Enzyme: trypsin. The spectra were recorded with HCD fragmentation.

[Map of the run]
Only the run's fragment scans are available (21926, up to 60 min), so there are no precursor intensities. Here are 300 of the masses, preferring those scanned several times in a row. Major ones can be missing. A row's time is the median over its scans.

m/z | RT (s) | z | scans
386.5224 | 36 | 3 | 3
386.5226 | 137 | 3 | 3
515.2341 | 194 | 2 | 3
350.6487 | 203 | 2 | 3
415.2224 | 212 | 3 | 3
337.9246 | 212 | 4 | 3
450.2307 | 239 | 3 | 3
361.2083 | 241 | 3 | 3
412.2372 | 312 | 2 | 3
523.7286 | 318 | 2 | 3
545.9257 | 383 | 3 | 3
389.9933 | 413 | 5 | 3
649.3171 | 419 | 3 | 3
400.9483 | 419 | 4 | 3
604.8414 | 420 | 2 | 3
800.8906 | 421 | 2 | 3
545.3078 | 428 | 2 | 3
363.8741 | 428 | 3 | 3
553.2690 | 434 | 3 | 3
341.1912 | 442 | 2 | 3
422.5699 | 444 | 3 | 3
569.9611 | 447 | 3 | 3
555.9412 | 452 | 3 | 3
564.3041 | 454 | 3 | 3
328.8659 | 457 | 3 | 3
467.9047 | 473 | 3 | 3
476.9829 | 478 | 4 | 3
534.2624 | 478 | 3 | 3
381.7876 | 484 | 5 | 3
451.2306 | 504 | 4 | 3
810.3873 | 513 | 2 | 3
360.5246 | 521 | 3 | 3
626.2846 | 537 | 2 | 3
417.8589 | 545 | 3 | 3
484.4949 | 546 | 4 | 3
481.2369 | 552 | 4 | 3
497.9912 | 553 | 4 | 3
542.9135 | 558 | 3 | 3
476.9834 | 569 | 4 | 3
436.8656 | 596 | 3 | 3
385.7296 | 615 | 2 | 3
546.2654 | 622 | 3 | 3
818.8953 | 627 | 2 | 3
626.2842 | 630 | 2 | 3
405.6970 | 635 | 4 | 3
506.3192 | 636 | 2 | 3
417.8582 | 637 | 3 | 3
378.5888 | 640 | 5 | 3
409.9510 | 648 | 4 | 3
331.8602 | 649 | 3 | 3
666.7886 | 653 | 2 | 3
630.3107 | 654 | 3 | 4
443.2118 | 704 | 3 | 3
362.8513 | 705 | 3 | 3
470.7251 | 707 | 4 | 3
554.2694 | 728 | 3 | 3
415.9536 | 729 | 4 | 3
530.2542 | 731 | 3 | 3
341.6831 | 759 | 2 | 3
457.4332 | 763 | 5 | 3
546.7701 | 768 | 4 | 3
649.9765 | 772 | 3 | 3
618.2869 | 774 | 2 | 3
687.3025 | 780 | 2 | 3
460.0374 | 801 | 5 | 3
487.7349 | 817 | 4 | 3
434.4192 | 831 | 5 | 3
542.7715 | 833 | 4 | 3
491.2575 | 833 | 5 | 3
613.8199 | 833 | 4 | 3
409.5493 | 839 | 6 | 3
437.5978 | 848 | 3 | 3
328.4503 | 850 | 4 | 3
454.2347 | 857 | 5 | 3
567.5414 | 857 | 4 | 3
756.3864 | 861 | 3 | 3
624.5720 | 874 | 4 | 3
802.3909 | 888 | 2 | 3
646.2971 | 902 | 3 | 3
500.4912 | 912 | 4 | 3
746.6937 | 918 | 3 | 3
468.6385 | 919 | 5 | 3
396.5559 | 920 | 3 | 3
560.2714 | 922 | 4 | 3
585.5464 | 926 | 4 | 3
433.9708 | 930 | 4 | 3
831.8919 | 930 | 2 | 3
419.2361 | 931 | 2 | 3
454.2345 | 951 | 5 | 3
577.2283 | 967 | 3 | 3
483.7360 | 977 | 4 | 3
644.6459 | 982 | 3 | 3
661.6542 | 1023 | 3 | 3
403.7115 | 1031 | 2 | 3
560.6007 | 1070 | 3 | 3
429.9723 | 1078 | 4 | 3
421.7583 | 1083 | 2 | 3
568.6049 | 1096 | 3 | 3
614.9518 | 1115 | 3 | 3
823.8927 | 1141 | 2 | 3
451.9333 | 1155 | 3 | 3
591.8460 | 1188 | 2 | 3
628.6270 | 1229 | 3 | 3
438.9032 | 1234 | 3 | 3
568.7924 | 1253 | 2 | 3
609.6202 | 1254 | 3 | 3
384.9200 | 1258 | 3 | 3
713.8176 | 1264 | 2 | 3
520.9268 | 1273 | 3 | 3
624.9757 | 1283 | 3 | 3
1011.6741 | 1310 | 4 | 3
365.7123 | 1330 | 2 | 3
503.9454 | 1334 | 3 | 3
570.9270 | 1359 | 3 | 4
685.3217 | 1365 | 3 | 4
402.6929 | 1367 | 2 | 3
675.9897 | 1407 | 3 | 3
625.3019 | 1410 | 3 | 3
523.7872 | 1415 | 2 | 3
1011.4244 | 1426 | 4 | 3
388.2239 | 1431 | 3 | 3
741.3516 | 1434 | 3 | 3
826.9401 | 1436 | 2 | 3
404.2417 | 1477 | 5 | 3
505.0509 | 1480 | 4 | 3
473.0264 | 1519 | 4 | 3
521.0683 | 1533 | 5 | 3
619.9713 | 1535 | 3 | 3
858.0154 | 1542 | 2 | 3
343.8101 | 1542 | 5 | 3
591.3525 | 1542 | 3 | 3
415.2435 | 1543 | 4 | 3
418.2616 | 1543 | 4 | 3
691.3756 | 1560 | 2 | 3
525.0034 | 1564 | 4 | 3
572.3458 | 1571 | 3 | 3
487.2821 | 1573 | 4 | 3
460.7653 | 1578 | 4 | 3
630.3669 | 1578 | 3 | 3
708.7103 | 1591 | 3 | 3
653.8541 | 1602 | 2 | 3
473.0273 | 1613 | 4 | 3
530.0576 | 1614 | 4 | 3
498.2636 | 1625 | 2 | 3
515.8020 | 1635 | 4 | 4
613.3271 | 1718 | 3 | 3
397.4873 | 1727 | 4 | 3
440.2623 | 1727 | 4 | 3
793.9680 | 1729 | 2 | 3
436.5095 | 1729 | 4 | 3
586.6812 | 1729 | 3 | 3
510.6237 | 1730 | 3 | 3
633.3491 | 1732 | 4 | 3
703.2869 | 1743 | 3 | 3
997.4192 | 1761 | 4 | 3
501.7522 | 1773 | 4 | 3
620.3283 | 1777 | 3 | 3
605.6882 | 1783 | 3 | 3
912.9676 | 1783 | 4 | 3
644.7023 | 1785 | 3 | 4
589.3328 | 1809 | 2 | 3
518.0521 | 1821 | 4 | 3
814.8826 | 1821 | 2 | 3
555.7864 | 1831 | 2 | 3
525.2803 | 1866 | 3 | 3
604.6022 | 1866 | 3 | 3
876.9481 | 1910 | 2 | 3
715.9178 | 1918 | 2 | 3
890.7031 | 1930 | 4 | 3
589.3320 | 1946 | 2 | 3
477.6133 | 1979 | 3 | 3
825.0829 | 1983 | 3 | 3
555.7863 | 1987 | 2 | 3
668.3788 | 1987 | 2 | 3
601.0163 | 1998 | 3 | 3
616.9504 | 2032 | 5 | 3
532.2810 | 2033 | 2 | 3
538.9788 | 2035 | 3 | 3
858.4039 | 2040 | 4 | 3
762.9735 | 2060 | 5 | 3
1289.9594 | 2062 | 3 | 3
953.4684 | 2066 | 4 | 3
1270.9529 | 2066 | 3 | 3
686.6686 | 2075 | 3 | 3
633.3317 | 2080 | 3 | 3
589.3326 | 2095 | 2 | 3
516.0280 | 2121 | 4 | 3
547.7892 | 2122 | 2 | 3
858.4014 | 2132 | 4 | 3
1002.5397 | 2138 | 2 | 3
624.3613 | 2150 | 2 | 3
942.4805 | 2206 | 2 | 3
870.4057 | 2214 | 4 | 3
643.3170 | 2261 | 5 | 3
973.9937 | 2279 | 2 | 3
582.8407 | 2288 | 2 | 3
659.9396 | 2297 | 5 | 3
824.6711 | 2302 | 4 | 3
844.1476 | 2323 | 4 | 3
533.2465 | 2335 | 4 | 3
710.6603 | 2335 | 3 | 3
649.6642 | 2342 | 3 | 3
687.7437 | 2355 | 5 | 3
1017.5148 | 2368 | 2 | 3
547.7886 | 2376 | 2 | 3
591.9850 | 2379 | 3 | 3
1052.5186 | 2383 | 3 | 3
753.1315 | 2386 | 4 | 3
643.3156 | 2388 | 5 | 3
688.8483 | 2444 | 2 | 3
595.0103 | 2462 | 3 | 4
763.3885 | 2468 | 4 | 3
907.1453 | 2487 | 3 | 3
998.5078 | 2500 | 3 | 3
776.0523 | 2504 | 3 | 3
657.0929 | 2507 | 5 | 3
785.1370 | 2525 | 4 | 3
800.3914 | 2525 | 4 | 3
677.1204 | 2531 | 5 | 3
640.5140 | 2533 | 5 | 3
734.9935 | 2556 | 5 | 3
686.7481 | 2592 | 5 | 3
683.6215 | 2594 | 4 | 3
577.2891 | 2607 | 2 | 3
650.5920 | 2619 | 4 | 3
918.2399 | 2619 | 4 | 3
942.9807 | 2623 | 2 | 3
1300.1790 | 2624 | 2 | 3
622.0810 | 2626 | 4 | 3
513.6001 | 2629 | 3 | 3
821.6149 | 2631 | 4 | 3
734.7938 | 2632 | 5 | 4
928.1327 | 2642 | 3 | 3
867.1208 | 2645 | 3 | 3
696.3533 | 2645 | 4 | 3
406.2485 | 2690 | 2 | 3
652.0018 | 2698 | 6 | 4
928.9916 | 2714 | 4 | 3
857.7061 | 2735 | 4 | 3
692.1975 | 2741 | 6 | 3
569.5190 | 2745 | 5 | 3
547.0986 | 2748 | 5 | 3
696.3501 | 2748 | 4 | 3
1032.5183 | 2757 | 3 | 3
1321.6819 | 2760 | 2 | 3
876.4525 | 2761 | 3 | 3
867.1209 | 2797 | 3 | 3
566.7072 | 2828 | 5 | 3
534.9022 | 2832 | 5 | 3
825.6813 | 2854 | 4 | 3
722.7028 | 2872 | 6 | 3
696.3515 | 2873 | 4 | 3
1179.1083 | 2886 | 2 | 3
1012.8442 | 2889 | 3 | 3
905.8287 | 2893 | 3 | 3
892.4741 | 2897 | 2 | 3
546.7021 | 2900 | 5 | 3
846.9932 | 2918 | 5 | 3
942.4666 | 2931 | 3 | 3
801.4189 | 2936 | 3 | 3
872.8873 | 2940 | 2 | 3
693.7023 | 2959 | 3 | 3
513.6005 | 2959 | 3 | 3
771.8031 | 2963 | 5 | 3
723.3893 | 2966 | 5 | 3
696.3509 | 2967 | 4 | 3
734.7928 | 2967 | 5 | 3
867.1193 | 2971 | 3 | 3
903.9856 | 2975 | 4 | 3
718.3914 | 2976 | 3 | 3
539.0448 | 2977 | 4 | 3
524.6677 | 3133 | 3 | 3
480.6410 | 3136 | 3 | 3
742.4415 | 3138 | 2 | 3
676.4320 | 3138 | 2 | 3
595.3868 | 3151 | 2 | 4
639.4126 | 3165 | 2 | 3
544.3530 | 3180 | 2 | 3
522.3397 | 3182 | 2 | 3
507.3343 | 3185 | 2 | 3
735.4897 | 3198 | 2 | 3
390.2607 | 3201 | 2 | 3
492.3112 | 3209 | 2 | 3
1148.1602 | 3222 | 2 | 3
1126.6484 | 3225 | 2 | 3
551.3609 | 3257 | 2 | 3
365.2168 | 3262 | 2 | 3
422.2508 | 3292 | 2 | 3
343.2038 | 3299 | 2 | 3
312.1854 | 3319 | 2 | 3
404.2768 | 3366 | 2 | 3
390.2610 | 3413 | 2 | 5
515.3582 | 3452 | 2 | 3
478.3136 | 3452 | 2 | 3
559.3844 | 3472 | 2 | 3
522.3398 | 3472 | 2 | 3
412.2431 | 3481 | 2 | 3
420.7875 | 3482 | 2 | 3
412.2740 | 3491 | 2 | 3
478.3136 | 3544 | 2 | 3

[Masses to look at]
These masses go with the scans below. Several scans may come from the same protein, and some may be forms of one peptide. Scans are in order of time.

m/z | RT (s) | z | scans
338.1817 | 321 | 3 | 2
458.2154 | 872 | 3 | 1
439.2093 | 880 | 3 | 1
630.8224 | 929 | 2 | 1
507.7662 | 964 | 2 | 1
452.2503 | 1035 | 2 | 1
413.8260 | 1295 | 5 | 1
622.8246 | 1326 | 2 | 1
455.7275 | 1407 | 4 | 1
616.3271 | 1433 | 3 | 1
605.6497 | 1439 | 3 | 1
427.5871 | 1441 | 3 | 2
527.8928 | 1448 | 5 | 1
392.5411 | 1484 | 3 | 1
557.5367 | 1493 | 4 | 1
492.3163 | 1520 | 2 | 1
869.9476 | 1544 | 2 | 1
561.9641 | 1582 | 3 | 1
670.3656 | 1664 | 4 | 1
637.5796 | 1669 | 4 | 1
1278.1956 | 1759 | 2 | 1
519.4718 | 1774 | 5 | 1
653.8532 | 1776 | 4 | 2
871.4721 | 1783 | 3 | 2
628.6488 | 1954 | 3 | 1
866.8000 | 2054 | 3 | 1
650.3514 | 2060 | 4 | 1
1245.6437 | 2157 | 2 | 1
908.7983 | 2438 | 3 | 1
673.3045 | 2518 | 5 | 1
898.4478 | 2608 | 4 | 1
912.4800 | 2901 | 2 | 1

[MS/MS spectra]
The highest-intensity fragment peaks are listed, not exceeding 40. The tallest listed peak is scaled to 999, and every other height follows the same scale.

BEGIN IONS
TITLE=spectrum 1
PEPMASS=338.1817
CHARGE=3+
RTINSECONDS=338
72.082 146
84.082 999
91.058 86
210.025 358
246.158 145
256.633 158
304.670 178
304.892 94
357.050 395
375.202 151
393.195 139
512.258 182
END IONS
First choice: KVSWHEAR - 98%
Peak assignments: 72.082 -> V immonium, 84.082 -> K-NH3 immonium, 246.158 -> y(2), 256.633 -> y(4) 2+, 375.202 -> y(3), 393.195 -> y(6) 2+, 512.258 -> y(4)

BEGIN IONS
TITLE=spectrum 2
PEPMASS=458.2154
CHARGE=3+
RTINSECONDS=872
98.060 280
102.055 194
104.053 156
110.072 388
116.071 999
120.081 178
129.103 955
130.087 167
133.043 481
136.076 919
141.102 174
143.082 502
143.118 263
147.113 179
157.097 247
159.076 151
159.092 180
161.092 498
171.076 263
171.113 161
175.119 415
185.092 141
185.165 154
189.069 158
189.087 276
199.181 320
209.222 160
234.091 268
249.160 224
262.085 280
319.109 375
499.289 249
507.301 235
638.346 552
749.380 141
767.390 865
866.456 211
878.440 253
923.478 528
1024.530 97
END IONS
First choice: STC[Carbamidomethyl]TGVEM[Carbamidomethyl]FRK - 45%
Peak assignments: 102.055 -> E immonium, 104.053 -> M immonium, 120.081 -> F immonium, 129.103 -> y(1)-H2O, 130.087 -> y(1)-NH3, 133.043 -> C(cam) immonium, 147.113 -> y(1), 161.092 -> a(2), 171.076 -> b(2)-H2O, 189.087 -> b(2), 319.109 -> internal C[Carbamidomethyl]TG, 638.346 -> y(4), 749.380 -> y(5)-H2O, 767.390 -> y(5), 866.456 -> y(6), 923.478 -> y(7), 1024.530 -> y(8)

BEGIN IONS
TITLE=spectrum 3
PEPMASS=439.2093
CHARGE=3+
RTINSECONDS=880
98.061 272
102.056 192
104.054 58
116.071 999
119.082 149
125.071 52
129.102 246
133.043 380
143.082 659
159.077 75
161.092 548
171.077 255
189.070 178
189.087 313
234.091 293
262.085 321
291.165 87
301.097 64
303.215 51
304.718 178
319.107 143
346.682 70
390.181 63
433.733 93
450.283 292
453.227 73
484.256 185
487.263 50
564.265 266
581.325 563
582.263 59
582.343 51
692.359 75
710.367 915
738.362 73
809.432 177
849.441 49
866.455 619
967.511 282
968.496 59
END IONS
First choice: STC[Carbamidomethyl]TGVEMFRK - 99%
Peak assignments: 102.056 -> E immonium, 104.054 -> M immonium, 129.102 -> y(1)-H2O, 133.043 -> C(cam) immonium, 159.077 -> internal TG, 161.092 -> a(2), 171.077 -> b(2)-H2O, 189.087 -> b(2), 234.091 -> internal TC[Carbamidomethyl]-CO, 262.085 -> internal TC[Carbamidomethyl], 291.165 -> y(4) 2+, 301.097 -> internal C[Carbamidomethyl]TG-H2O, 303.215 -> y(2), 319.107 -> internal C[Carbamidomethyl]TG, 346.682 -> y(5)-H2O 2+, 433.733 -> y(7) 2+, 450.283 -> y(3), 484.256 -> y(8) 2+, 564.265 -> internal EMFR, 581.325 -> y(4), 692.359 -> y(5)-H2O, 710.367 -> y(5), 809.432 -> y(6), 866.455 -> y(7), 967.511 -> y(8)

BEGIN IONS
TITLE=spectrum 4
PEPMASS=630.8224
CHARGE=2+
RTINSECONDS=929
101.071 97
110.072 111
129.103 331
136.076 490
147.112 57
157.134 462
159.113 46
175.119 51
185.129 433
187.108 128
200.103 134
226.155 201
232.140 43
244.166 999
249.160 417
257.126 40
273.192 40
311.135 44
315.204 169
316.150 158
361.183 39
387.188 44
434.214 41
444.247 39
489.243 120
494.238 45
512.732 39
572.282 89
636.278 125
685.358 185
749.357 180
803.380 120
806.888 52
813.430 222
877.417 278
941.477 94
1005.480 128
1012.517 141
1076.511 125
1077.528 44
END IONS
First choice: ALAQQLM[Oxidation]QERG - 99%
Peak assignments: 101.071 -> Q immonium, 157.134 -> a(2), 185.129 -> b(2), 232.140 -> y(2), 361.183 -> y(3), 489.243 -> y(4), 494.238 -> y(8)-H2O 2+, 572.282 -> y(5)-CH4SO, 636.278 -> y(5), 685.358 -> y(6)-CH4SO, 749.357 -> y(6), 877.417 -> y(7), 941.477 -> y(8)-CH4SO, 1005.480 -> y(8), 1012.517 -> y(9)-CH4SO, 1076.511 -> y(9)

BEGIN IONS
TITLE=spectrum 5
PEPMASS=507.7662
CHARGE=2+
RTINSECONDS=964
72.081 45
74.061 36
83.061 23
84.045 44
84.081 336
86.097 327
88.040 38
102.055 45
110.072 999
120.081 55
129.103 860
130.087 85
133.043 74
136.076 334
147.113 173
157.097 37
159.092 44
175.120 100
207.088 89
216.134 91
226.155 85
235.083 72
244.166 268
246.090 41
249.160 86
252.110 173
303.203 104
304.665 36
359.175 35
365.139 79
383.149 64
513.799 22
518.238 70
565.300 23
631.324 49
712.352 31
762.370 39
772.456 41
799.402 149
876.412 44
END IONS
First choice: SKSFFDGVK - 90%
Peak assignments: 72.081 -> V immonium, 84.081 -> K-NH3 immonium, 88.040 -> D immonium, 120.081 -> F immonium, 129.103 -> y(1)-H2O, 130.087 -> y(1)-NH3, 147.113 -> y(1), 216.134 -> b(2), 303.203 -> y(3), 565.300 -> y(5), 799.402 -> y(7)

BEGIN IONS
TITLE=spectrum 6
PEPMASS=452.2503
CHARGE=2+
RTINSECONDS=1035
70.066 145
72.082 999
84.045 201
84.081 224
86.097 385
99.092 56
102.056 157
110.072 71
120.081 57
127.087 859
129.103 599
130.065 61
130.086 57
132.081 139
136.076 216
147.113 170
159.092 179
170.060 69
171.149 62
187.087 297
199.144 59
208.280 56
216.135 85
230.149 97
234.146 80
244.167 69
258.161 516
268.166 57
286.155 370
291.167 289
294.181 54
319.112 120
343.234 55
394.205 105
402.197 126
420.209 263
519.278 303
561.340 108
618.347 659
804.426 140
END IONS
First choice: VWVVEGSK - 99%
Peak assignments: 72.082 -> V immonium, 84.045 -> E-H2O immonium, 84.081 -> K-NH3 immonium, 102.056 -> E immonium, 129.103 -> y(1)-H2O, 130.086 -> y(1)-NH3, 147.113 -> y(1), 159.092 -> W immonium, 171.149 -> internal VV-CO, 199.144 -> internal VV, 216.135 -> y(2)-H2O, 234.146 -> y(2), 258.161 -> a(2), 286.155 -> b(2), 291.167 -> y(3), 394.205 -> y(7)-NH3 2+, 402.197 -> y(4)-H2O, 420.209 -> y(4), 519.278 -> y(5), 618.347 -> y(6), 804.426 -> y(7)

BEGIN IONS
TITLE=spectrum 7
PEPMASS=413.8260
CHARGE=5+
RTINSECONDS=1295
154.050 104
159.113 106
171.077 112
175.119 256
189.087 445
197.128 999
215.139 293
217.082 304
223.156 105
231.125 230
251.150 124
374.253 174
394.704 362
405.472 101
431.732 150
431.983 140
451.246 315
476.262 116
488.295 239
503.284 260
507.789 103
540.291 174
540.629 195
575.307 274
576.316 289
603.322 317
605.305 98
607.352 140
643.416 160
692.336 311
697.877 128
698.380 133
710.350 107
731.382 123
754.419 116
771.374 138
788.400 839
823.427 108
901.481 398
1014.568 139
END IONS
First choice: EIVSELDKHIIGQDNAKR - 99%
Peak assignments: 175.119 -> y(1), 189.087 -> internal SE-CO, 215.139 -> a(2), 217.082 -> internal SE, 223.156 -> internal HI-CO, 251.150 -> internal HI, 374.253 -> y(3), 394.704 -> y(7) 2+, 451.246 -> y(8) 2+, 488.295 -> y(4), 503.284 -> y(13) 3+, 507.789 -> y(9) 2+, 575.307 -> y(15) 3+, 576.316 -> y(10) 2+, 603.322 -> y(5), 697.877 -> y(12) 2+, 698.380 -> y(12) 2+ isotope, 731.382 -> y(6), 754.419 -> y(13) 2+, 771.374 -> y(7)-NH3, 788.400 -> y(7), 901.481 -> y(8), 1014.568 -> y(9)

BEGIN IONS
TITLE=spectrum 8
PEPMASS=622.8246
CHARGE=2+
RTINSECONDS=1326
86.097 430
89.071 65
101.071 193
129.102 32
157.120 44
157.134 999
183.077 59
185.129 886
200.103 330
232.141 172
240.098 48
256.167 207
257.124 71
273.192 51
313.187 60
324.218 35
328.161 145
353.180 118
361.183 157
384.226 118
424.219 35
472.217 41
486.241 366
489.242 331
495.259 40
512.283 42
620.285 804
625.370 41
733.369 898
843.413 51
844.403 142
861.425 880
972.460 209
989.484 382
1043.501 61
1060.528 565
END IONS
Relative to scan 4, the neutral mass is about 16.00 Da lighter. Shared peaks include that scan's b(2), y(2), y(3) and y(4). Moved by the same mass: scan 4's y(5) to 620.285, y(6) to 733.369, y(7) to 861.425, y(8) to 989.484, y(9) to 1060.528.
First choice: ALAQQLMQERG - 99%
Peak assignments: 86.097 -> L/I immonium, 101.071 -> Q immonium, 157.134 -> a(2), 185.129 -> b(2), 200.103 -> internal AQ, 232.141 -> y(2), 256.167 -> b(3), 257.124 -> internal QQ, 313.187 -> internal LAQ, 328.161 -> internal AQQ, 361.183 -> y(3), 384.226 -> b(4), 472.217 -> y(4)-NH3, 486.241 -> y(8)-H2O 2+, 489.242 -> y(4), 495.259 -> b(5)-NH3, 512.283 -> b(5), 620.285 -> y(5), 625.370 -> b(6), 733.369 -> y(6), 843.413 -> y(7)-H2O, 844.403 -> y(7)-NH3, 861.425 -> y(7), 972.460 -> y(8)-NH3, 989.484 -> y(8), 1043.501 -> y(9)-NH3, 1060.528 -> y(9)

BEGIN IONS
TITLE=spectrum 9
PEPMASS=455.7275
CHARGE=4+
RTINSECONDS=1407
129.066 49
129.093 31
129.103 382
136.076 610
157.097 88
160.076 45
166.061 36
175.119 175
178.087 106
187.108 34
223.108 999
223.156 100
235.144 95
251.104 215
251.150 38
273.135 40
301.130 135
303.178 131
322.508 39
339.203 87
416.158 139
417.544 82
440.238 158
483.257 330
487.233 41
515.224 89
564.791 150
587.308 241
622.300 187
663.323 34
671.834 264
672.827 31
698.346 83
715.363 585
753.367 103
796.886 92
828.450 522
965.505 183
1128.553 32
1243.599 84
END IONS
First choice: AGVSYVDYHIQFHQR - 99%
Peak assignments: 129.066 -> b(2), 129.103 -> internal GV-CO, 136.076 -> Y immonium, 157.097 -> internal GV, 175.119 -> y(1), 187.108 -> internal VS, 223.108 -> internal SY-CO, 223.156 -> internal HI-CO, 251.104 -> internal SY, 251.150 -> internal HI, 273.135 -> internal YH-CO, 301.130 -> internal YH, 303.178 -> y(2), 322.508 -> y(7) 3+, 416.158 -> internal DYH, 440.238 -> y(3), 483.257 -> y(7) 2+, 515.224 -> internal VDYH, 564.791 -> y(8) 2+, 587.308 -> y(4), 622.300 -> y(9) 2+, 663.323 -> y(10)-NH3 2+, 671.834 -> y(10) 2+, 698.346 -> y(5)-NH3, 715.363 -> y(5), 753.367 -> y(11) 2+, 796.886 -> y(12) 2+, 828.450 -> y(6), 965.505 -> y(7), 1243.599 -> y(9)

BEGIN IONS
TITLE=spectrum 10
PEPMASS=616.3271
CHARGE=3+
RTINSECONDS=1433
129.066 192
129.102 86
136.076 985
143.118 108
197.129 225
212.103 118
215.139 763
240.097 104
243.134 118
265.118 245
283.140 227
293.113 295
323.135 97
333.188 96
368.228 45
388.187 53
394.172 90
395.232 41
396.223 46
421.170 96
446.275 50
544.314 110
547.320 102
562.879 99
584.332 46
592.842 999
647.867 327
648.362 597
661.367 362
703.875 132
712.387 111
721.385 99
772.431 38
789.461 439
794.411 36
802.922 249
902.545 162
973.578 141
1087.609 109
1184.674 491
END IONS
First choice: EIYEQPNAIKNTLTGR - 99%
Peak assignments: 136.076 -> Y immonium, 212.103 -> internal PN, 215.139 -> a(2), 243.134 -> b(2), 265.118 -> internal YE-CO, 283.140 -> internal PNA, 293.113 -> internal YE, 333.188 -> y(3), 388.187 -> b(3)-H2O, 395.232 -> y(7) 2+, 396.223 -> internal PNAI, 421.170 -> internal YEQ, 446.275 -> y(4), 544.314 -> y(10) 2+, 547.320 -> y(5), 584.332 -> y(11)-NH3 2+, 592.842 -> y(11) 2+, 647.867 -> y(12)-H2O 2+, 648.362 -> y(12)-NH3 2+, 661.367 -> y(6), 712.387 -> y(13)-H2O 2+, 721.385 -> y(13) 2+, 772.431 -> y(7)-NH3, 789.461 -> y(7), 794.411 -> y(14)-NH3 2+, 802.922 -> y(14) 2+, 902.545 -> y(8), 973.578 -> y(9), 1184.674 -> y(11)

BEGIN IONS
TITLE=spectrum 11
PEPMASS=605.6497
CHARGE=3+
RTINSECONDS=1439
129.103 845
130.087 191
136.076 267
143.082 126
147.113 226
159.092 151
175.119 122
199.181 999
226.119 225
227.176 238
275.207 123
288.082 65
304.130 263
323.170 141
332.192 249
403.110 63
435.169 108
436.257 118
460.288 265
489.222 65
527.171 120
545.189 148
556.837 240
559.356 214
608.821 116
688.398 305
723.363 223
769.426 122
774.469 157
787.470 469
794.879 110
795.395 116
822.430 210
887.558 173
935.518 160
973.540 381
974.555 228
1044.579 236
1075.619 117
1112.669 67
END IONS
First choice: IIAADN[Deamidated]GDAWVEVKGQK - 85%
Peak assignments: 129.103 -> y(1)-H2O, 130.087 -> y(1)-NH3, 143.082 -> internal AA, 147.113 -> y(1), 159.092 -> W immonium, 199.181 -> a(2), 227.176 -> b(2), 288.082 -> internal DN[Deamidated]G, 332.192 -> y(3), 403.110 -> internal DN[Deamidated]GD, 460.288 -> y(4), 559.356 -> y(5), 608.821 -> y(11) 2+, 688.398 -> y(6), 787.470 -> y(7), 794.879 -> y(15) 2+, 973.540 -> y(8), 1044.579 -> y(9)

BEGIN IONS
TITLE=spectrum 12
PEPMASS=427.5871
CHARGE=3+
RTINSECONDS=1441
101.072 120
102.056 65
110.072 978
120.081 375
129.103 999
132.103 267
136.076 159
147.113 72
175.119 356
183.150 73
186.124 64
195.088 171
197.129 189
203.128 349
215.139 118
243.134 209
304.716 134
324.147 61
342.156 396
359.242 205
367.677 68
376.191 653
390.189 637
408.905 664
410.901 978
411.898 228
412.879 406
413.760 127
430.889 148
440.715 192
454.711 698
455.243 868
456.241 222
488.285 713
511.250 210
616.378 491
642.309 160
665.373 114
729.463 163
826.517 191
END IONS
First choice: HGFLPLKEIAR - 99%
Peak assignments: 102.056 -> E immonium, 110.072 -> H immonium, 120.081 -> F immonium, 175.119 -> y(1), 195.088 -> b(2), 324.147 -> b(3)-H2O, 342.156 -> b(3), 359.242 -> y(3), 413.760 -> y(7) 2+, 455.243 -> b(4), 488.285 -> y(4), 616.378 -> y(5), 665.373 -> b(6), 729.463 -> y(6), 826.517 -> y(7)

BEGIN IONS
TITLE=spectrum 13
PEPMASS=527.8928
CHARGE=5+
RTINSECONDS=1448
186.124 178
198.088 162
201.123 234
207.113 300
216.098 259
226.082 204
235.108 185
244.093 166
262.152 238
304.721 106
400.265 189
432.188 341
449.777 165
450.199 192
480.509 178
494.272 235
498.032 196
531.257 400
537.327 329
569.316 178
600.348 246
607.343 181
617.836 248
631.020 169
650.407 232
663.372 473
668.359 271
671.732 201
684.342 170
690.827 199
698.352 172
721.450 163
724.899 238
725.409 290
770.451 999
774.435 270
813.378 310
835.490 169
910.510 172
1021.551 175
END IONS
First choice: AYNTVVPASGKVLTGGVDANALHRPK - 99%
Peak assignments: 186.124 -> internal GK, 198.088 -> internal NT-H2O, 201.123 -> internal TV, 207.113 -> a(2), 216.098 -> internal NT, 235.108 -> b(2), 400.265 -> y(3), 432.188 -> b(4)-H2O, 450.199 -> b(4), 531.257 -> b(5)-H2O, 537.327 -> y(4), 607.343 -> y(18) 3+, 617.836 -> y(12) 2+, 631.020 -> y(19) 3+, 650.407 -> y(5), 663.372 -> y(20) 3+, 668.359 -> y(13) 2+, 721.450 -> y(6), 724.899 -> y(14) 2+, 774.435 -> y(15) 2+, 835.490 -> y(7), 910.510 -> y(18) 2+, 1021.551 -> y(9)

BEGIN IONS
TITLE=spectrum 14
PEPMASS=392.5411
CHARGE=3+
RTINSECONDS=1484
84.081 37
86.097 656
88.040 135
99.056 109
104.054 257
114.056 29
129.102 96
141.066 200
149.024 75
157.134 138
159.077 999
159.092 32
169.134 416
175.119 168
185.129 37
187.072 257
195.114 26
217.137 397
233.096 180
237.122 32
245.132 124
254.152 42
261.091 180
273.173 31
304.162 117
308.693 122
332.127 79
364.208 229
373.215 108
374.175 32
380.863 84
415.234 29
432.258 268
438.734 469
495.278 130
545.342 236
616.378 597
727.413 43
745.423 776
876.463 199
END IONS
First choice: DALMEALKER - 99%
Peak assignments: 84.081 -> K-NH3 immonium, 86.097 -> L/I immonium, 88.040 -> a(1), 104.054 -> M immonium, 157.134 -> internal AL-CO, 159.077 -> a(2), 175.119 -> y(1), 185.129 -> internal AL, 187.072 -> b(2), 217.137 -> internal LM-CO, 233.096 -> internal ME-CO, 245.132 -> internal LM, 261.091 -> internal ME, 273.173 -> y(4) 2+, 304.162 -> y(2), 308.693 -> y(5) 2+, 332.127 -> internal MEA, 364.208 -> y(6)-H2O 2+, 373.215 -> y(6) 2+, 374.175 -> internal LME, 415.234 -> y(3)-NH3, 432.258 -> y(3), 438.734 -> y(7) 2+, 495.278 -> y(8) 2+, 545.342 -> y(4), 616.378 -> y(5), 727.413 -> y(6)-H2O, 745.423 -> y(6), 876.463 -> y(7)

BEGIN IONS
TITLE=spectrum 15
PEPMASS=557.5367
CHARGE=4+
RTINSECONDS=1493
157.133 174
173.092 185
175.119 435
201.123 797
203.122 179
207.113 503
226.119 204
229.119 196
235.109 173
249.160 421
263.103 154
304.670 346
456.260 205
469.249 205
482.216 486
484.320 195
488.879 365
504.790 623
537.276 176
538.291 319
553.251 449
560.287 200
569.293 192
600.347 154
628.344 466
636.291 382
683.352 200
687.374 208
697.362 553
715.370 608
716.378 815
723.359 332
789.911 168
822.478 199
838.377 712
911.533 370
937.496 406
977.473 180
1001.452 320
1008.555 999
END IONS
First choice: LRGETASFDIEAN[Deamidated]GKVYVEK - 98%
Peak assignments: 456.260 -> b(4), 469.249 -> y(8) 2+, 537.276 -> b(10)-NH3 2+, 538.291 -> y(4), 560.287 -> y(10)-H2O 2+, 569.293 -> y(10) 2+, 600.347 -> a(6), 628.344 -> b(6), 683.352 -> y(12) 2+, 697.362 -> b(7)-H2O, 715.370 -> b(7), 822.478 -> y(7), 937.496 -> y(8), 977.473 -> b(9), 1008.555 -> y(9)

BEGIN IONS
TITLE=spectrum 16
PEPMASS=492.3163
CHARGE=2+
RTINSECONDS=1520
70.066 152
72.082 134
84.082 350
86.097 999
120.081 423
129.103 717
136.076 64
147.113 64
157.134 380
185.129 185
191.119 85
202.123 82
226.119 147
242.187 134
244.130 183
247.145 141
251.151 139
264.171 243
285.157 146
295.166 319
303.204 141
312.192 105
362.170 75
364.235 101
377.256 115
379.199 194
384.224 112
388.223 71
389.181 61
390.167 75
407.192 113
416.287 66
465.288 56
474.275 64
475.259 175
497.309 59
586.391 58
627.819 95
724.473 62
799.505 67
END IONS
First choice: LAGGVAVIKVG - 75%
Peak assignments: 72.082 -> V immonium, 84.082 -> K-NH3 immonium, 86.097 -> L/I immonium, 157.134 -> a(2), 185.129 -> b(2), 285.157 -> internal AGGV, 303.204 -> y(3), 416.287 -> y(4), 586.391 -> y(6), 799.505 -> y(9)

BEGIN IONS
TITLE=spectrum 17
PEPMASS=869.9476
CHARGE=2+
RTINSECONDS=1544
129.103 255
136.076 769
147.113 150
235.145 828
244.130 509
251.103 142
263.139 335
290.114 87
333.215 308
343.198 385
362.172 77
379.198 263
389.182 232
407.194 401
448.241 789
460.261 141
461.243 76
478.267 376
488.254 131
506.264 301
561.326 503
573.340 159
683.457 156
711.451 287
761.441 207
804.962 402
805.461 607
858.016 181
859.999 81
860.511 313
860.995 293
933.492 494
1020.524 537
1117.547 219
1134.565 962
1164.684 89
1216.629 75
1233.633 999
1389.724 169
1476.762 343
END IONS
First choice: VYSGVVNSGDTVLN[Deamidated]SVK - 99%
Peak assignments: 129.103 -> y(1)-H2O, 136.076 -> Y immonium, 147.113 -> y(1), 235.145 -> a(2), 244.130 -> internal SGV, 251.103 -> internal YS, 263.139 -> b(2), 333.215 -> y(3), 343.198 -> internal SGVV, 379.198 -> a(4), 389.182 -> b(4)-H2O, 407.194 -> b(4), 448.241 -> y(4), 478.267 -> a(5), 488.254 -> b(5)-H2O, 506.264 -> b(5), 561.326 -> y(5), 761.441 -> y(7), 933.492 -> y(9), 1020.524 -> y(10), 1117.547 -> y(11)-NH3, 1134.565 -> y(11), 1233.633 -> y(12), 1389.724 -> y(14), 1476.762 -> y(15)

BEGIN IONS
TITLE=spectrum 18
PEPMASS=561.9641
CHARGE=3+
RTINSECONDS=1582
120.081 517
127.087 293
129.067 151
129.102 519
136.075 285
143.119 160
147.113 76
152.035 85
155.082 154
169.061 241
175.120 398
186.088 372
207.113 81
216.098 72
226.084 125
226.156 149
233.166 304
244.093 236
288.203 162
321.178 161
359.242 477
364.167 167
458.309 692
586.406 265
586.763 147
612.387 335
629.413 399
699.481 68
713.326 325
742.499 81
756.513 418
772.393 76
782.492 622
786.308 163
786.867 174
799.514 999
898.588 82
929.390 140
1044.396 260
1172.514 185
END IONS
First choice: GQNEDQNVGIK[Carbamyl]VALR - 90%
Peak assignments: 169.061 -> b(2)-NH3, 175.120 -> y(1), 186.088 -> b(2), 216.098 -> internal NE-CO, 226.084 -> internal NE-H2O, 244.093 -> internal NE, 288.203 -> y(2), 359.242 -> y(3), 458.309 -> y(4), 612.387 -> y(5)-NH3, 629.413 -> y(5), 742.499 -> y(6), 782.492 -> y(7)-NH3, 786.308 -> b(7), 799.514 -> y(7), 898.588 -> y(8)

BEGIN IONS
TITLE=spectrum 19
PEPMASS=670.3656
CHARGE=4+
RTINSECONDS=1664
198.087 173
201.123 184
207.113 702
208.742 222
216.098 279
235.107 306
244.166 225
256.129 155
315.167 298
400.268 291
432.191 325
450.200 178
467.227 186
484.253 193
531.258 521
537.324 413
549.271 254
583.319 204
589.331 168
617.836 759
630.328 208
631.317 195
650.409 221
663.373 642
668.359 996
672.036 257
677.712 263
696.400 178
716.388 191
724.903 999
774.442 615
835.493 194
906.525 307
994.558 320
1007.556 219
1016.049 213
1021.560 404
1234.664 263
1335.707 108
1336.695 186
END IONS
Relative to scan 13, this peptide measures about 43.01 Da heavier. Shared peaks include that scan's y(4), y(5), y(7), y(9), y(12) 2+, y(13) 2+, y(14) 2+ and y(15) 2+. Shifted by that mass, divided by the ion's charge: scan 13's y(20) 3+ to 677.712.
First choice: AYNTVVPASGK[Carbamyl]VLTGGVDANALHRPK - 85%
Peak assignments: 198.087 -> internal NT-H2O, 201.123 -> internal TV, 207.113 -> a(2), 216.098 -> internal NT, 235.107 -> b(2), 244.166 -> y(2), 256.129 -> internal PAS, 315.167 -> internal NTV, 400.268 -> y(3), 432.191 -> b(4)-H2O, 450.200 -> b(4), 484.253 -> internal PASGK[Carbamyl], 531.258 -> b(5)-H2O, 537.324 -> y(4), 549.271 -> b(5), 583.319 -> internal PASGK[Carbamyl]V, 589.331 -> y(11) 2+, 617.836 -> y(12) 2+, 630.328 -> b(6)-H2O, 631.317 -> b(6)-NH3, 650.409 -> y(5), 663.373 -> b(13)-H2O 2+, 668.359 -> y(13) 2+, 677.712 -> y(20) 3+, 716.388 -> y(14)-NH3 2+, 724.903 -> y(14) 2+, 774.442 -> y(15) 2+, 835.493 -> y(7), 906.525 -> y(8), 1007.556 -> y(20)-NH3 2+, 1016.049 -> y(20) 2+, 1021.560 -> y(9), 1234.664 -> y(12), 1335.707 -> y(13)

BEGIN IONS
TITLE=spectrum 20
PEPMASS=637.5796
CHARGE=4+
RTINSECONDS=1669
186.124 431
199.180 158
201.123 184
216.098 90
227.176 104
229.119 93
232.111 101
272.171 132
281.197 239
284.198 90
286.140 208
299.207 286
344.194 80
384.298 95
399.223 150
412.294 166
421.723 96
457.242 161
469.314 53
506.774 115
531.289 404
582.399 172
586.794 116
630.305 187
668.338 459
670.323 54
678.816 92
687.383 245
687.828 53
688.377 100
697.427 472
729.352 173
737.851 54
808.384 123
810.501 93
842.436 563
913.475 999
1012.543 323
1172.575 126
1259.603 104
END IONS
First choice: unassigned

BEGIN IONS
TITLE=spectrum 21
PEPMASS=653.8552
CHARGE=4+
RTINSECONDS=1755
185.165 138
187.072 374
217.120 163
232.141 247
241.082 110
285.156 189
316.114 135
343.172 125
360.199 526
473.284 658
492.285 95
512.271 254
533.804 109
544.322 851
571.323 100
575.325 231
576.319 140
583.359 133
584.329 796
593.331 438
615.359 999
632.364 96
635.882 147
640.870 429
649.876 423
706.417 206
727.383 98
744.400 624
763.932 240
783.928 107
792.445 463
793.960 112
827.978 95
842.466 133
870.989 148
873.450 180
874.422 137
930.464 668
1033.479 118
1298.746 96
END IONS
First choice: RVVINK[Carbamidomethyl]DTTTIIDGVGEEAAIQGR - 40%; or RVVINKD[Carbamidomethyl]TTTIIDGVGEEAAIQGR - 20%; or [Carbamidomethyl]-RVVINKDTTTIIDGVGEEAAIQGR - 5%
The fragments leave the site open.
Peak assignments (first sequence): 187.072 -> internal GE, 232.141 -> y(2), 316.114 -> internal GEE, 343.172 -> y(3)-NH3, 360.199 -> y(3), 473.284 -> y(4), 492.285 -> b(8) 2+, 533.804 -> b(9)-H2O 2+, 544.322 -> y(5), 584.329 -> b(10)-H2O 2+, 593.331 -> b(10) 2+, 615.359 -> y(6), 640.870 -> b(11)-H2O 2+, 649.876 -> b(11) 2+, 706.417 -> b(12) 2+, 744.400 -> y(7), 763.932 -> b(13) 2+, 783.928 -> b(14)-NH3 2+, 792.445 -> b(14) 2+, 873.450 -> y(8), 930.464 -> y(9), 1298.746 -> b(11)

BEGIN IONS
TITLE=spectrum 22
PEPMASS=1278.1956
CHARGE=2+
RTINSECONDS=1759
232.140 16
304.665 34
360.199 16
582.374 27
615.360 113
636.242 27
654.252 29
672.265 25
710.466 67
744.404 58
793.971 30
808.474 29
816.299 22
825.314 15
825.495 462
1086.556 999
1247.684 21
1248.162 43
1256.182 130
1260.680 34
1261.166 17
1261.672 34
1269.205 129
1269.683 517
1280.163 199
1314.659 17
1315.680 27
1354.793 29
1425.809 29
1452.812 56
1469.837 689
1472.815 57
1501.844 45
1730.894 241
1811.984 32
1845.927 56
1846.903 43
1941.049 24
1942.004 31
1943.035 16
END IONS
First choice: RVVINKDTTTIIDGVGEEAAIQGR - 90%
Peak assignments: 232.140 -> y(2), 360.199 -> y(3), 582.374 -> b(5), 615.360 -> y(6), 710.466 -> b(6), 744.404 -> y(7), 808.474 -> b(7)-NH3, 825.495 -> b(7), 1086.556 -> y(11), 1269.205 -> p-H2O 2+, 1269.683 -> p-NH3 2+, 1314.659 -> y(13), 1354.793 -> b(12), 1452.812 -> b(13)-NH3, 1469.837 -> b(13), 1730.894 -> y(17), 1811.984 -> b(17), 1845.927 -> y(18), 1941.049 -> b(18)

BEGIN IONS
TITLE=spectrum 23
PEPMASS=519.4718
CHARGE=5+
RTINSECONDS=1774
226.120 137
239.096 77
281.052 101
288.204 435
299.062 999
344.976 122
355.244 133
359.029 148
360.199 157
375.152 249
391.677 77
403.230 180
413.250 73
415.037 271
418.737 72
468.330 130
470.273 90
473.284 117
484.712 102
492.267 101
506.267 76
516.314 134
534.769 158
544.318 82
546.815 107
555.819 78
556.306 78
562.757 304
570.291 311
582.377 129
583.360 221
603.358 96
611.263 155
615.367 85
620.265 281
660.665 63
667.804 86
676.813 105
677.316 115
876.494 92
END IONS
Compared with scan 22, this peptide measures about 37.95 Da heavier. Shared peaks include that scan's b(5), y(3) and y(6).
First choice: RVVINKDTTTIIDGVGEEAAIQGR with a calcium ion in place of two protons (+37.947 Da); the site is not settled - 90%
Peak assignments: 355.244 -> b(3), 360.199 -> y(3), 391.677 -> y(7) 2+, 413.250 -> b(7) 2+, 468.330 -> b(4), 473.284 -> y(4), 484.712 -> y(9) 2+, 544.318 -> y(5), 555.819 -> b(10)-H2O 2+, 556.306 -> b(10)-NH3 2+, 562.757 -> y(11) 2+, 582.377 -> b(5), 611.263 -> y(12)-H2O 2+, 615.367 -> y(6), 620.265 -> y(12) 2+, 667.804 -> y(13)-H2O 2+, 676.813 -> y(13) 2+, 677.316 -> y(13) 2+ isotope

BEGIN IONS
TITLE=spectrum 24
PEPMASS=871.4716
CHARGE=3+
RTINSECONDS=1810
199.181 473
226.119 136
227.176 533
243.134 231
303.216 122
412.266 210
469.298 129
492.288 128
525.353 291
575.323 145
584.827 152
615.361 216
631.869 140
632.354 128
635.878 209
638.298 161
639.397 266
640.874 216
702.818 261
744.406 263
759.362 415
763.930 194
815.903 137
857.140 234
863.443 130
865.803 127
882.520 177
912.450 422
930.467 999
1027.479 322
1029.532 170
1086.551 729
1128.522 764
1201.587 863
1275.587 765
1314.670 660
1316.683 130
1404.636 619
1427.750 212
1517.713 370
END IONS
Compared with scan 22, this peptide measures about 57.02 Da heavier. Recurring here: scan 22's y(6), y(7), y(11) and y(13). Shifted by that mass: scan 22's b(5) to 639.397, b(7) to 882.520.
First choice: [Carbamidomethyl]-RVVINKDTTTIIDGVGEEAAIQGR - 70%
Peak assignments: 199.181 -> internal II-CO, 227.176 -> internal II, 412.266 -> b(3), 492.288 -> b(8) 2+, 525.353 -> b(4), 584.827 -> b(10)-NH3 2+, 615.361 -> y(6), 639.397 -> b(5), 640.874 -> b(11)-H2O 2+, 744.406 -> y(7), 763.930 -> b(13) 2+, 865.803 -> p-NH3 3+, 882.520 -> b(7), 912.450 -> y(9)-H2O, 930.467 -> y(9), 1029.532 -> y(10), 1086.551 -> y(11), 1201.587 -> y(12), 1314.670 -> y(13), 1427.750 -> y(14)

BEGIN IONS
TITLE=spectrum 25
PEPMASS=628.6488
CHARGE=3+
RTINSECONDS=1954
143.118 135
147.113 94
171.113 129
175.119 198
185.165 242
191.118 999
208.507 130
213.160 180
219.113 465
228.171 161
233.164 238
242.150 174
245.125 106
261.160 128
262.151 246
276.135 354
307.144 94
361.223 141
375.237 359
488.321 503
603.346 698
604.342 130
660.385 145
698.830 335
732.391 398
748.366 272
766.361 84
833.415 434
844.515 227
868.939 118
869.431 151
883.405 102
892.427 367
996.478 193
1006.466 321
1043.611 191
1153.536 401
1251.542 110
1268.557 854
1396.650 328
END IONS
First choice: FAGLVKDFNC[Carbamidomethyl]EDIISR - 99%
Peak assignments: 143.118 -> internal GL-CO, 171.113 -> internal GL, 175.119 -> y(1), 185.165 -> internal LV-CO, 191.118 -> a(2), 213.160 -> internal LV, 219.113 -> b(2), 228.171 -> internal VK, 242.150 -> internal AGL, 245.125 -> y(2)-NH3, 262.151 -> y(2), 276.135 -> b(3), 375.237 -> y(3), 488.321 -> y(4), 603.346 -> y(5), 698.830 -> y(11) 2+, 732.391 -> y(6), 748.366 -> y(12) 2+, 833.415 -> y(14) 2+, 868.939 -> y(15) 2+, 892.427 -> y(7), 1006.466 -> y(8), 1153.536 -> y(9), 1251.542 -> y(10)-NH3, 1268.557 -> y(10), 1396.650 -> y(11)

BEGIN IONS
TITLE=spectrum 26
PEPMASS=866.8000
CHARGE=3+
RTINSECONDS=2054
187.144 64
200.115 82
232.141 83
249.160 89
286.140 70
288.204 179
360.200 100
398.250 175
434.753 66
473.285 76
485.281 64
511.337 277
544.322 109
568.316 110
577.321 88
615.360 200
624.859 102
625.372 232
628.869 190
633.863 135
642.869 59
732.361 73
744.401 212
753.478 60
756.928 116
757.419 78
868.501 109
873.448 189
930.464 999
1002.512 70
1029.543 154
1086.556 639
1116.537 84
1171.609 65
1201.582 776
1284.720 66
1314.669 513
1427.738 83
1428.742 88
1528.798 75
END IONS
Compared with scan 22, the neutral mass is about 43.00 Da heavier. The peaks in common include scan 22's y(2), y(3), y(6), y(7), y(11) and y(13). Shifted by that mass: scan 22's b(5) to 625.372, b(6) to 753.478, b(7) to 868.501.
First choice: [Carbamyl]-RVVINKDTTTIIDGVGEEAAIQGR - 90%
Peak assignments: 200.115 -> b(1), 232.141 -> y(2), 286.140 -> internal IDG, 360.200 -> y(3), 398.250 -> b(3), 434.753 -> b(7) 2+, 473.285 -> y(4), 485.281 -> b(8) 2+, 511.337 -> b(4), 544.322 -> y(5), 577.321 -> b(10)-H2O 2+, 615.360 -> y(6), 625.372 -> b(5), 633.863 -> b(11)-H2O 2+, 642.869 -> b(11) 2+, 744.401 -> y(7), 753.478 -> b(6), 756.928 -> b(13) 2+, 868.501 -> b(7), 873.448 -> y(8), 930.464 -> y(9), 1029.543 -> y(10), 1086.556 -> y(11), 1201.582 -> y(12), 1284.720 -> b(11), 1314.669 -> y(13), 1427.738 -> y(14), 1428.742 -> y(14) isotope, 1528.798 -> y(15)

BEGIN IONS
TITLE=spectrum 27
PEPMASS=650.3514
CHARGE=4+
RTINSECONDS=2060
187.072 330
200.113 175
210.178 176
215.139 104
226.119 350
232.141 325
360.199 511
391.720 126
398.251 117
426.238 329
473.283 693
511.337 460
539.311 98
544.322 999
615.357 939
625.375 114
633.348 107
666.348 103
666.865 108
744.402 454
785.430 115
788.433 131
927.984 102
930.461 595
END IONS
The same neutral mass as scan 26, in a different charge state and at about the same time. Shared peaks include scan 26's b(5), y(2), y(3), y(4), y(5), y(6), y(7) and y(9).
First choice: [Carbamyl]-RVVINKDTTTIIDGVGEEAAIQGR - 85%
Peak assignments: 187.072 -> internal GE, 200.113 -> b(1), 215.139 -> internal TI, 232.141 -> y(2), 360.199 -> y(3), 398.251 -> b(3), 426.238 -> b(7)-NH3 2+, 473.283 -> y(4), 511.337 -> b(4), 544.322 -> y(5), 615.357 -> y(6), 625.375 -> b(5), 744.402 -> y(7), 785.430 -> b(14) 2+, 927.984 -> b(17) 2+, 930.461 -> y(9)

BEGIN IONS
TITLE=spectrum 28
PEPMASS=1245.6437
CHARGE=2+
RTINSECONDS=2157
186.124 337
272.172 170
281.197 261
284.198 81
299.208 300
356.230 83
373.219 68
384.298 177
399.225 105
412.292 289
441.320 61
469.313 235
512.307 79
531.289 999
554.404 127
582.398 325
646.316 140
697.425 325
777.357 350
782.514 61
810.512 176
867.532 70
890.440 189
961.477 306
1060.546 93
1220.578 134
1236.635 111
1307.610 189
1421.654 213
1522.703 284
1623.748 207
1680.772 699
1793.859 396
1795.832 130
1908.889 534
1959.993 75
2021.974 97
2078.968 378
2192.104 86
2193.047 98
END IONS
First choice: GKIIGIDLGTTNSC[Carbamidomethyl]VAIMDGTTPR - 99%
Peak assignments: 186.124 -> b(2), 272.172 -> y(2), 281.197 -> b(3)-H2O, 284.198 -> internal IIG, 299.208 -> b(3), 373.219 -> y(3), 384.298 -> a(4), 399.225 -> internal IGID, 412.292 -> b(4), 441.320 -> a(5), 469.313 -> b(5), 531.289 -> y(5), 554.404 -> a(6), 582.398 -> b(6), 646.316 -> y(6), 697.425 -> b(7), 777.357 -> y(7), 782.514 -> a(8), 810.512 -> b(8), 867.532 -> b(9), 890.440 -> y(8), 961.477 -> y(9), 1060.546 -> y(10), 1220.578 -> y(11), 1236.635 -> p-H2O 2+, 1307.610 -> y(12), 1421.654 -> y(13), 1522.703 -> y(14), 1623.748 -> y(15), 1680.772 -> y(16), 1793.859 -> y(17), 1908.889 -> y(18), 1959.993 -> b(19), 2021.974 -> y(19)

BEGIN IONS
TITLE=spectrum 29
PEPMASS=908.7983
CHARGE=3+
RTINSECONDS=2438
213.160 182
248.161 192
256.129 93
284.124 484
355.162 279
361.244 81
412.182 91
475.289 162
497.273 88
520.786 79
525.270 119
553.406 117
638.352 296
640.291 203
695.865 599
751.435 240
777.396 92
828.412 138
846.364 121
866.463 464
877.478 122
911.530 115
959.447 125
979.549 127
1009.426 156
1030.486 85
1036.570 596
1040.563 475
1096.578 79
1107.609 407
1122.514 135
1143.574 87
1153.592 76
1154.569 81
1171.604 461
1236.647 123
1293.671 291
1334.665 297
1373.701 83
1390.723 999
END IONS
First choice: IVIKVNEDEMYPGEAGIDIYNLTK - 99%
Peak assignments: 213.160 -> b(2), 248.161 -> y(2), 284.124 -> internal PGE, 355.162 -> internal PGEA, 361.244 -> y(3), 412.182 -> internal PGEAG, 475.289 -> y(4), 520.786 -> b(9) 2+, 525.270 -> internal PGEAGI, 553.406 -> b(5), 638.352 -> y(5), 695.865 -> y(13) 2+, 751.435 -> y(6), 777.396 -> y(14) 2+, 866.463 -> y(7), 979.549 -> y(8), 1036.570 -> y(9), 1040.563 -> b(9), 1107.609 -> y(10), 1153.592 -> b(10)-H2O, 1154.569 -> b(10)-NH3, 1171.604 -> b(10), 1236.647 -> y(11), 1293.671 -> y(12), 1334.665 -> b(11), 1373.701 -> y(13)-NH3, 1390.723 -> y(13)

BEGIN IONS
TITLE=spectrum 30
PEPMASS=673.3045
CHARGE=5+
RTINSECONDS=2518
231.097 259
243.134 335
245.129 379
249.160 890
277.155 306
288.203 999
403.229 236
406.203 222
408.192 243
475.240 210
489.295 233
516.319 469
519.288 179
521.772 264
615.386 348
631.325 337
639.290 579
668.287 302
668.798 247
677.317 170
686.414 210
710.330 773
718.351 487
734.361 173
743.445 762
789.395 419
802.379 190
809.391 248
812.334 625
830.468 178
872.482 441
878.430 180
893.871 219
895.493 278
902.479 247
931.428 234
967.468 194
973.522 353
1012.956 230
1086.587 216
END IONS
First choice: RYGFDAVSAVTPFYYPFSFEEHC[Carbamidomethyl]DHYR via the M+2 peak - 90%
Peak assignments: 408.192 -> internal PFY, 475.240 -> y(3), 639.290 -> b(5), 710.330 -> b(6), 809.391 -> b(7), 812.334 -> y(12) 2+, 878.430 -> b(8)-H2O, 893.871 -> y(13) 2+, 967.468 -> b(9)

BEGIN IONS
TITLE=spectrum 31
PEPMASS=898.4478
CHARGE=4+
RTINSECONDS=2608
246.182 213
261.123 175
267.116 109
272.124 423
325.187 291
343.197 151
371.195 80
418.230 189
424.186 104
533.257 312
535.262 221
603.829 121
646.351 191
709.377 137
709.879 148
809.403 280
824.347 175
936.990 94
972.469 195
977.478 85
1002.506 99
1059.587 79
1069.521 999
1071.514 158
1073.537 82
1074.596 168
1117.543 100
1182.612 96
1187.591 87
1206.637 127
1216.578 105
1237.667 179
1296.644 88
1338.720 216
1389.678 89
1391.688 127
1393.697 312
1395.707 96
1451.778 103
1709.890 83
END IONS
First choice: VDGVFTADPAKDPTATMYEQ[Deamidated]LTYSEVLEKELK via the M+1 peak - 85%; or VDGVFTADPAKDPTATMYEQLTYSEVLEKELK via the M+2 peak - 5%
The extra dalton could be deamidation or an isotope peak.
Peak assignments (first sequence): 272.124 -> b(3), 343.197 -> a(4), 371.195 -> b(4), 936.990 -> y(15) 2+, 1002.506 -> y(16) 2+, 1074.596 -> y(9), 1187.591 -> y(20) 2+, 1216.578 -> b(12), 1237.667 -> y(10), 1338.720 -> y(11), 1451.778 -> y(12), 1709.890 -> y(14)

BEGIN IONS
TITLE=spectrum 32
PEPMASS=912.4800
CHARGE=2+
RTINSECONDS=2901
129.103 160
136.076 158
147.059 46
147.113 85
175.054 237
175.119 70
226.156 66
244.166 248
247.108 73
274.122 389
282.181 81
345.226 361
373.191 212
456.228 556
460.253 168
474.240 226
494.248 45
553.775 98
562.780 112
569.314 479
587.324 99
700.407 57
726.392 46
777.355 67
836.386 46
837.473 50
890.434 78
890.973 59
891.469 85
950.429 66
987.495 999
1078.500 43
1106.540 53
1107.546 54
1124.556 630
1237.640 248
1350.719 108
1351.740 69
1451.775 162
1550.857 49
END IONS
First choice: [Carbamyl]-MVVTLIHPIAMDDGLR - 90%
Peak assignments: 147.059 -> a(1), 175.054 -> b(1), 175.119 -> y(1), 274.122 -> b(2), 282.181 -> internal PIA, 345.226 -> y(3), 373.191 -> b(3), 456.228 -> b(4)-H2O, 460.253 -> y(4), 474.240 -> b(4), 494.248 -> y(9) 2+, 553.775 -> y(10)-H2O 2+, 562.780 -> y(10) 2+, 569.314 -> b(5)-H2O, 587.324 -> b(5), 700.407 -> b(6), 726.392 -> y(13) 2+, 777.355 -> y(7), 837.473 -> b(7), 890.434 -> y(8), 987.495 -> y(9), 1106.540 -> y(10)-H2O, 1107.546 -> y(10)-H2O isotope, 1124.556 -> y(10), 1237.640 -> y(11), 1350.719 -> y(12), 1451.775 -> y(13)

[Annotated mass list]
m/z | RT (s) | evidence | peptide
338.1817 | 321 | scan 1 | KVSWHEAR
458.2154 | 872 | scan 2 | STC[Carbamidomethyl]TGVEM[Carbamidomethyl]FRK (only a guess)
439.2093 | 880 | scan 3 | STC[Carbamidomethyl]TGVEMFRK
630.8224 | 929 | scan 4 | ALAQQLM[Oxidation]QERG
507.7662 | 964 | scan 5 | SKSFFDGVK
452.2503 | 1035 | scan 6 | VWVVEGSK
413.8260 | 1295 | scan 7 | EIVSELDKHIIGQDNAKR
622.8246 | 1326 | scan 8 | ALAQQLMQERG
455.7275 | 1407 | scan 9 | AGVSYVDYHIQFHQR
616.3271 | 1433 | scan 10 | EIYEQPNAIKNTLTGR
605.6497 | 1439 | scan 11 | IIAADN[Deamidated]GDAWVEVKGQK
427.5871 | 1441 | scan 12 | HGFLPLKEIAR
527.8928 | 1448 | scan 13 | AYNTVVPASGKVLTGGVDANALHRPK
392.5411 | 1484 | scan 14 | DALMEALKER
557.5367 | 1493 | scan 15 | LRGETASFDIEAN[Deamidated]GKVYVEK
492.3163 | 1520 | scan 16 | LAGGVAVIKVG (uncertain)
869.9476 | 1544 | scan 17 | VYSGVVNSGDTVLN[Deamidated]SVK
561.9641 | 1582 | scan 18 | GQNEDQNVGIK[Carbamyl]VALR
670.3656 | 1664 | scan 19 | AYNTVVPASGK[Carbamyl]VLTGGVDANALHRPK
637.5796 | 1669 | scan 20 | unassigned
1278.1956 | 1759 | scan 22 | RVVINKDTTTIIDGVGEEAAIQGR
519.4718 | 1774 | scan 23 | RVVINKDTTTIIDGVGEEAAIQGR plus a calcium ion in place of two protons (+37.947 Da), site not determined
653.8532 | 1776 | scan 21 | RVVINK[Carbamidomethyl]DTTTIIDGVGEEAAIQGR (only a guess)
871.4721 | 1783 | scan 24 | [Carbamidomethyl]-RVVINKDTTTIIDGVGEEAAIQGR (uncertain)
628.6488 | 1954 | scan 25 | FAGLVKDFNC[Carbamidomethyl]EDIISR
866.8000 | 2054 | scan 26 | [Carbamyl]-RVVINKDTTTIIDGVGEEAAIQGR
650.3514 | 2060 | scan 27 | [Carbamyl]-RVVINKDTTTIIDGVGEEAAIQGR
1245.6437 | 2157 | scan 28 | GKIIGIDLGTTNSC[Carbamidomethyl]VAIMDGTTPR
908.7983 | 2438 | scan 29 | IVIKVNEDEMYPGEAGIDIYNLTK
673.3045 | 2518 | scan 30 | RYGFDAVSAVTPFYYPFSFEEHC[Carbamidomethyl]DHYR via the M+2 peak
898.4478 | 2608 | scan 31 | VDGVFTADPAKDPTATMYEQ[Deamidated]LTYSEVLEKELK via the M+1 peak
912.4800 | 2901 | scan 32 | [Carbamyl]-MVVTLIHPIAMDDGLR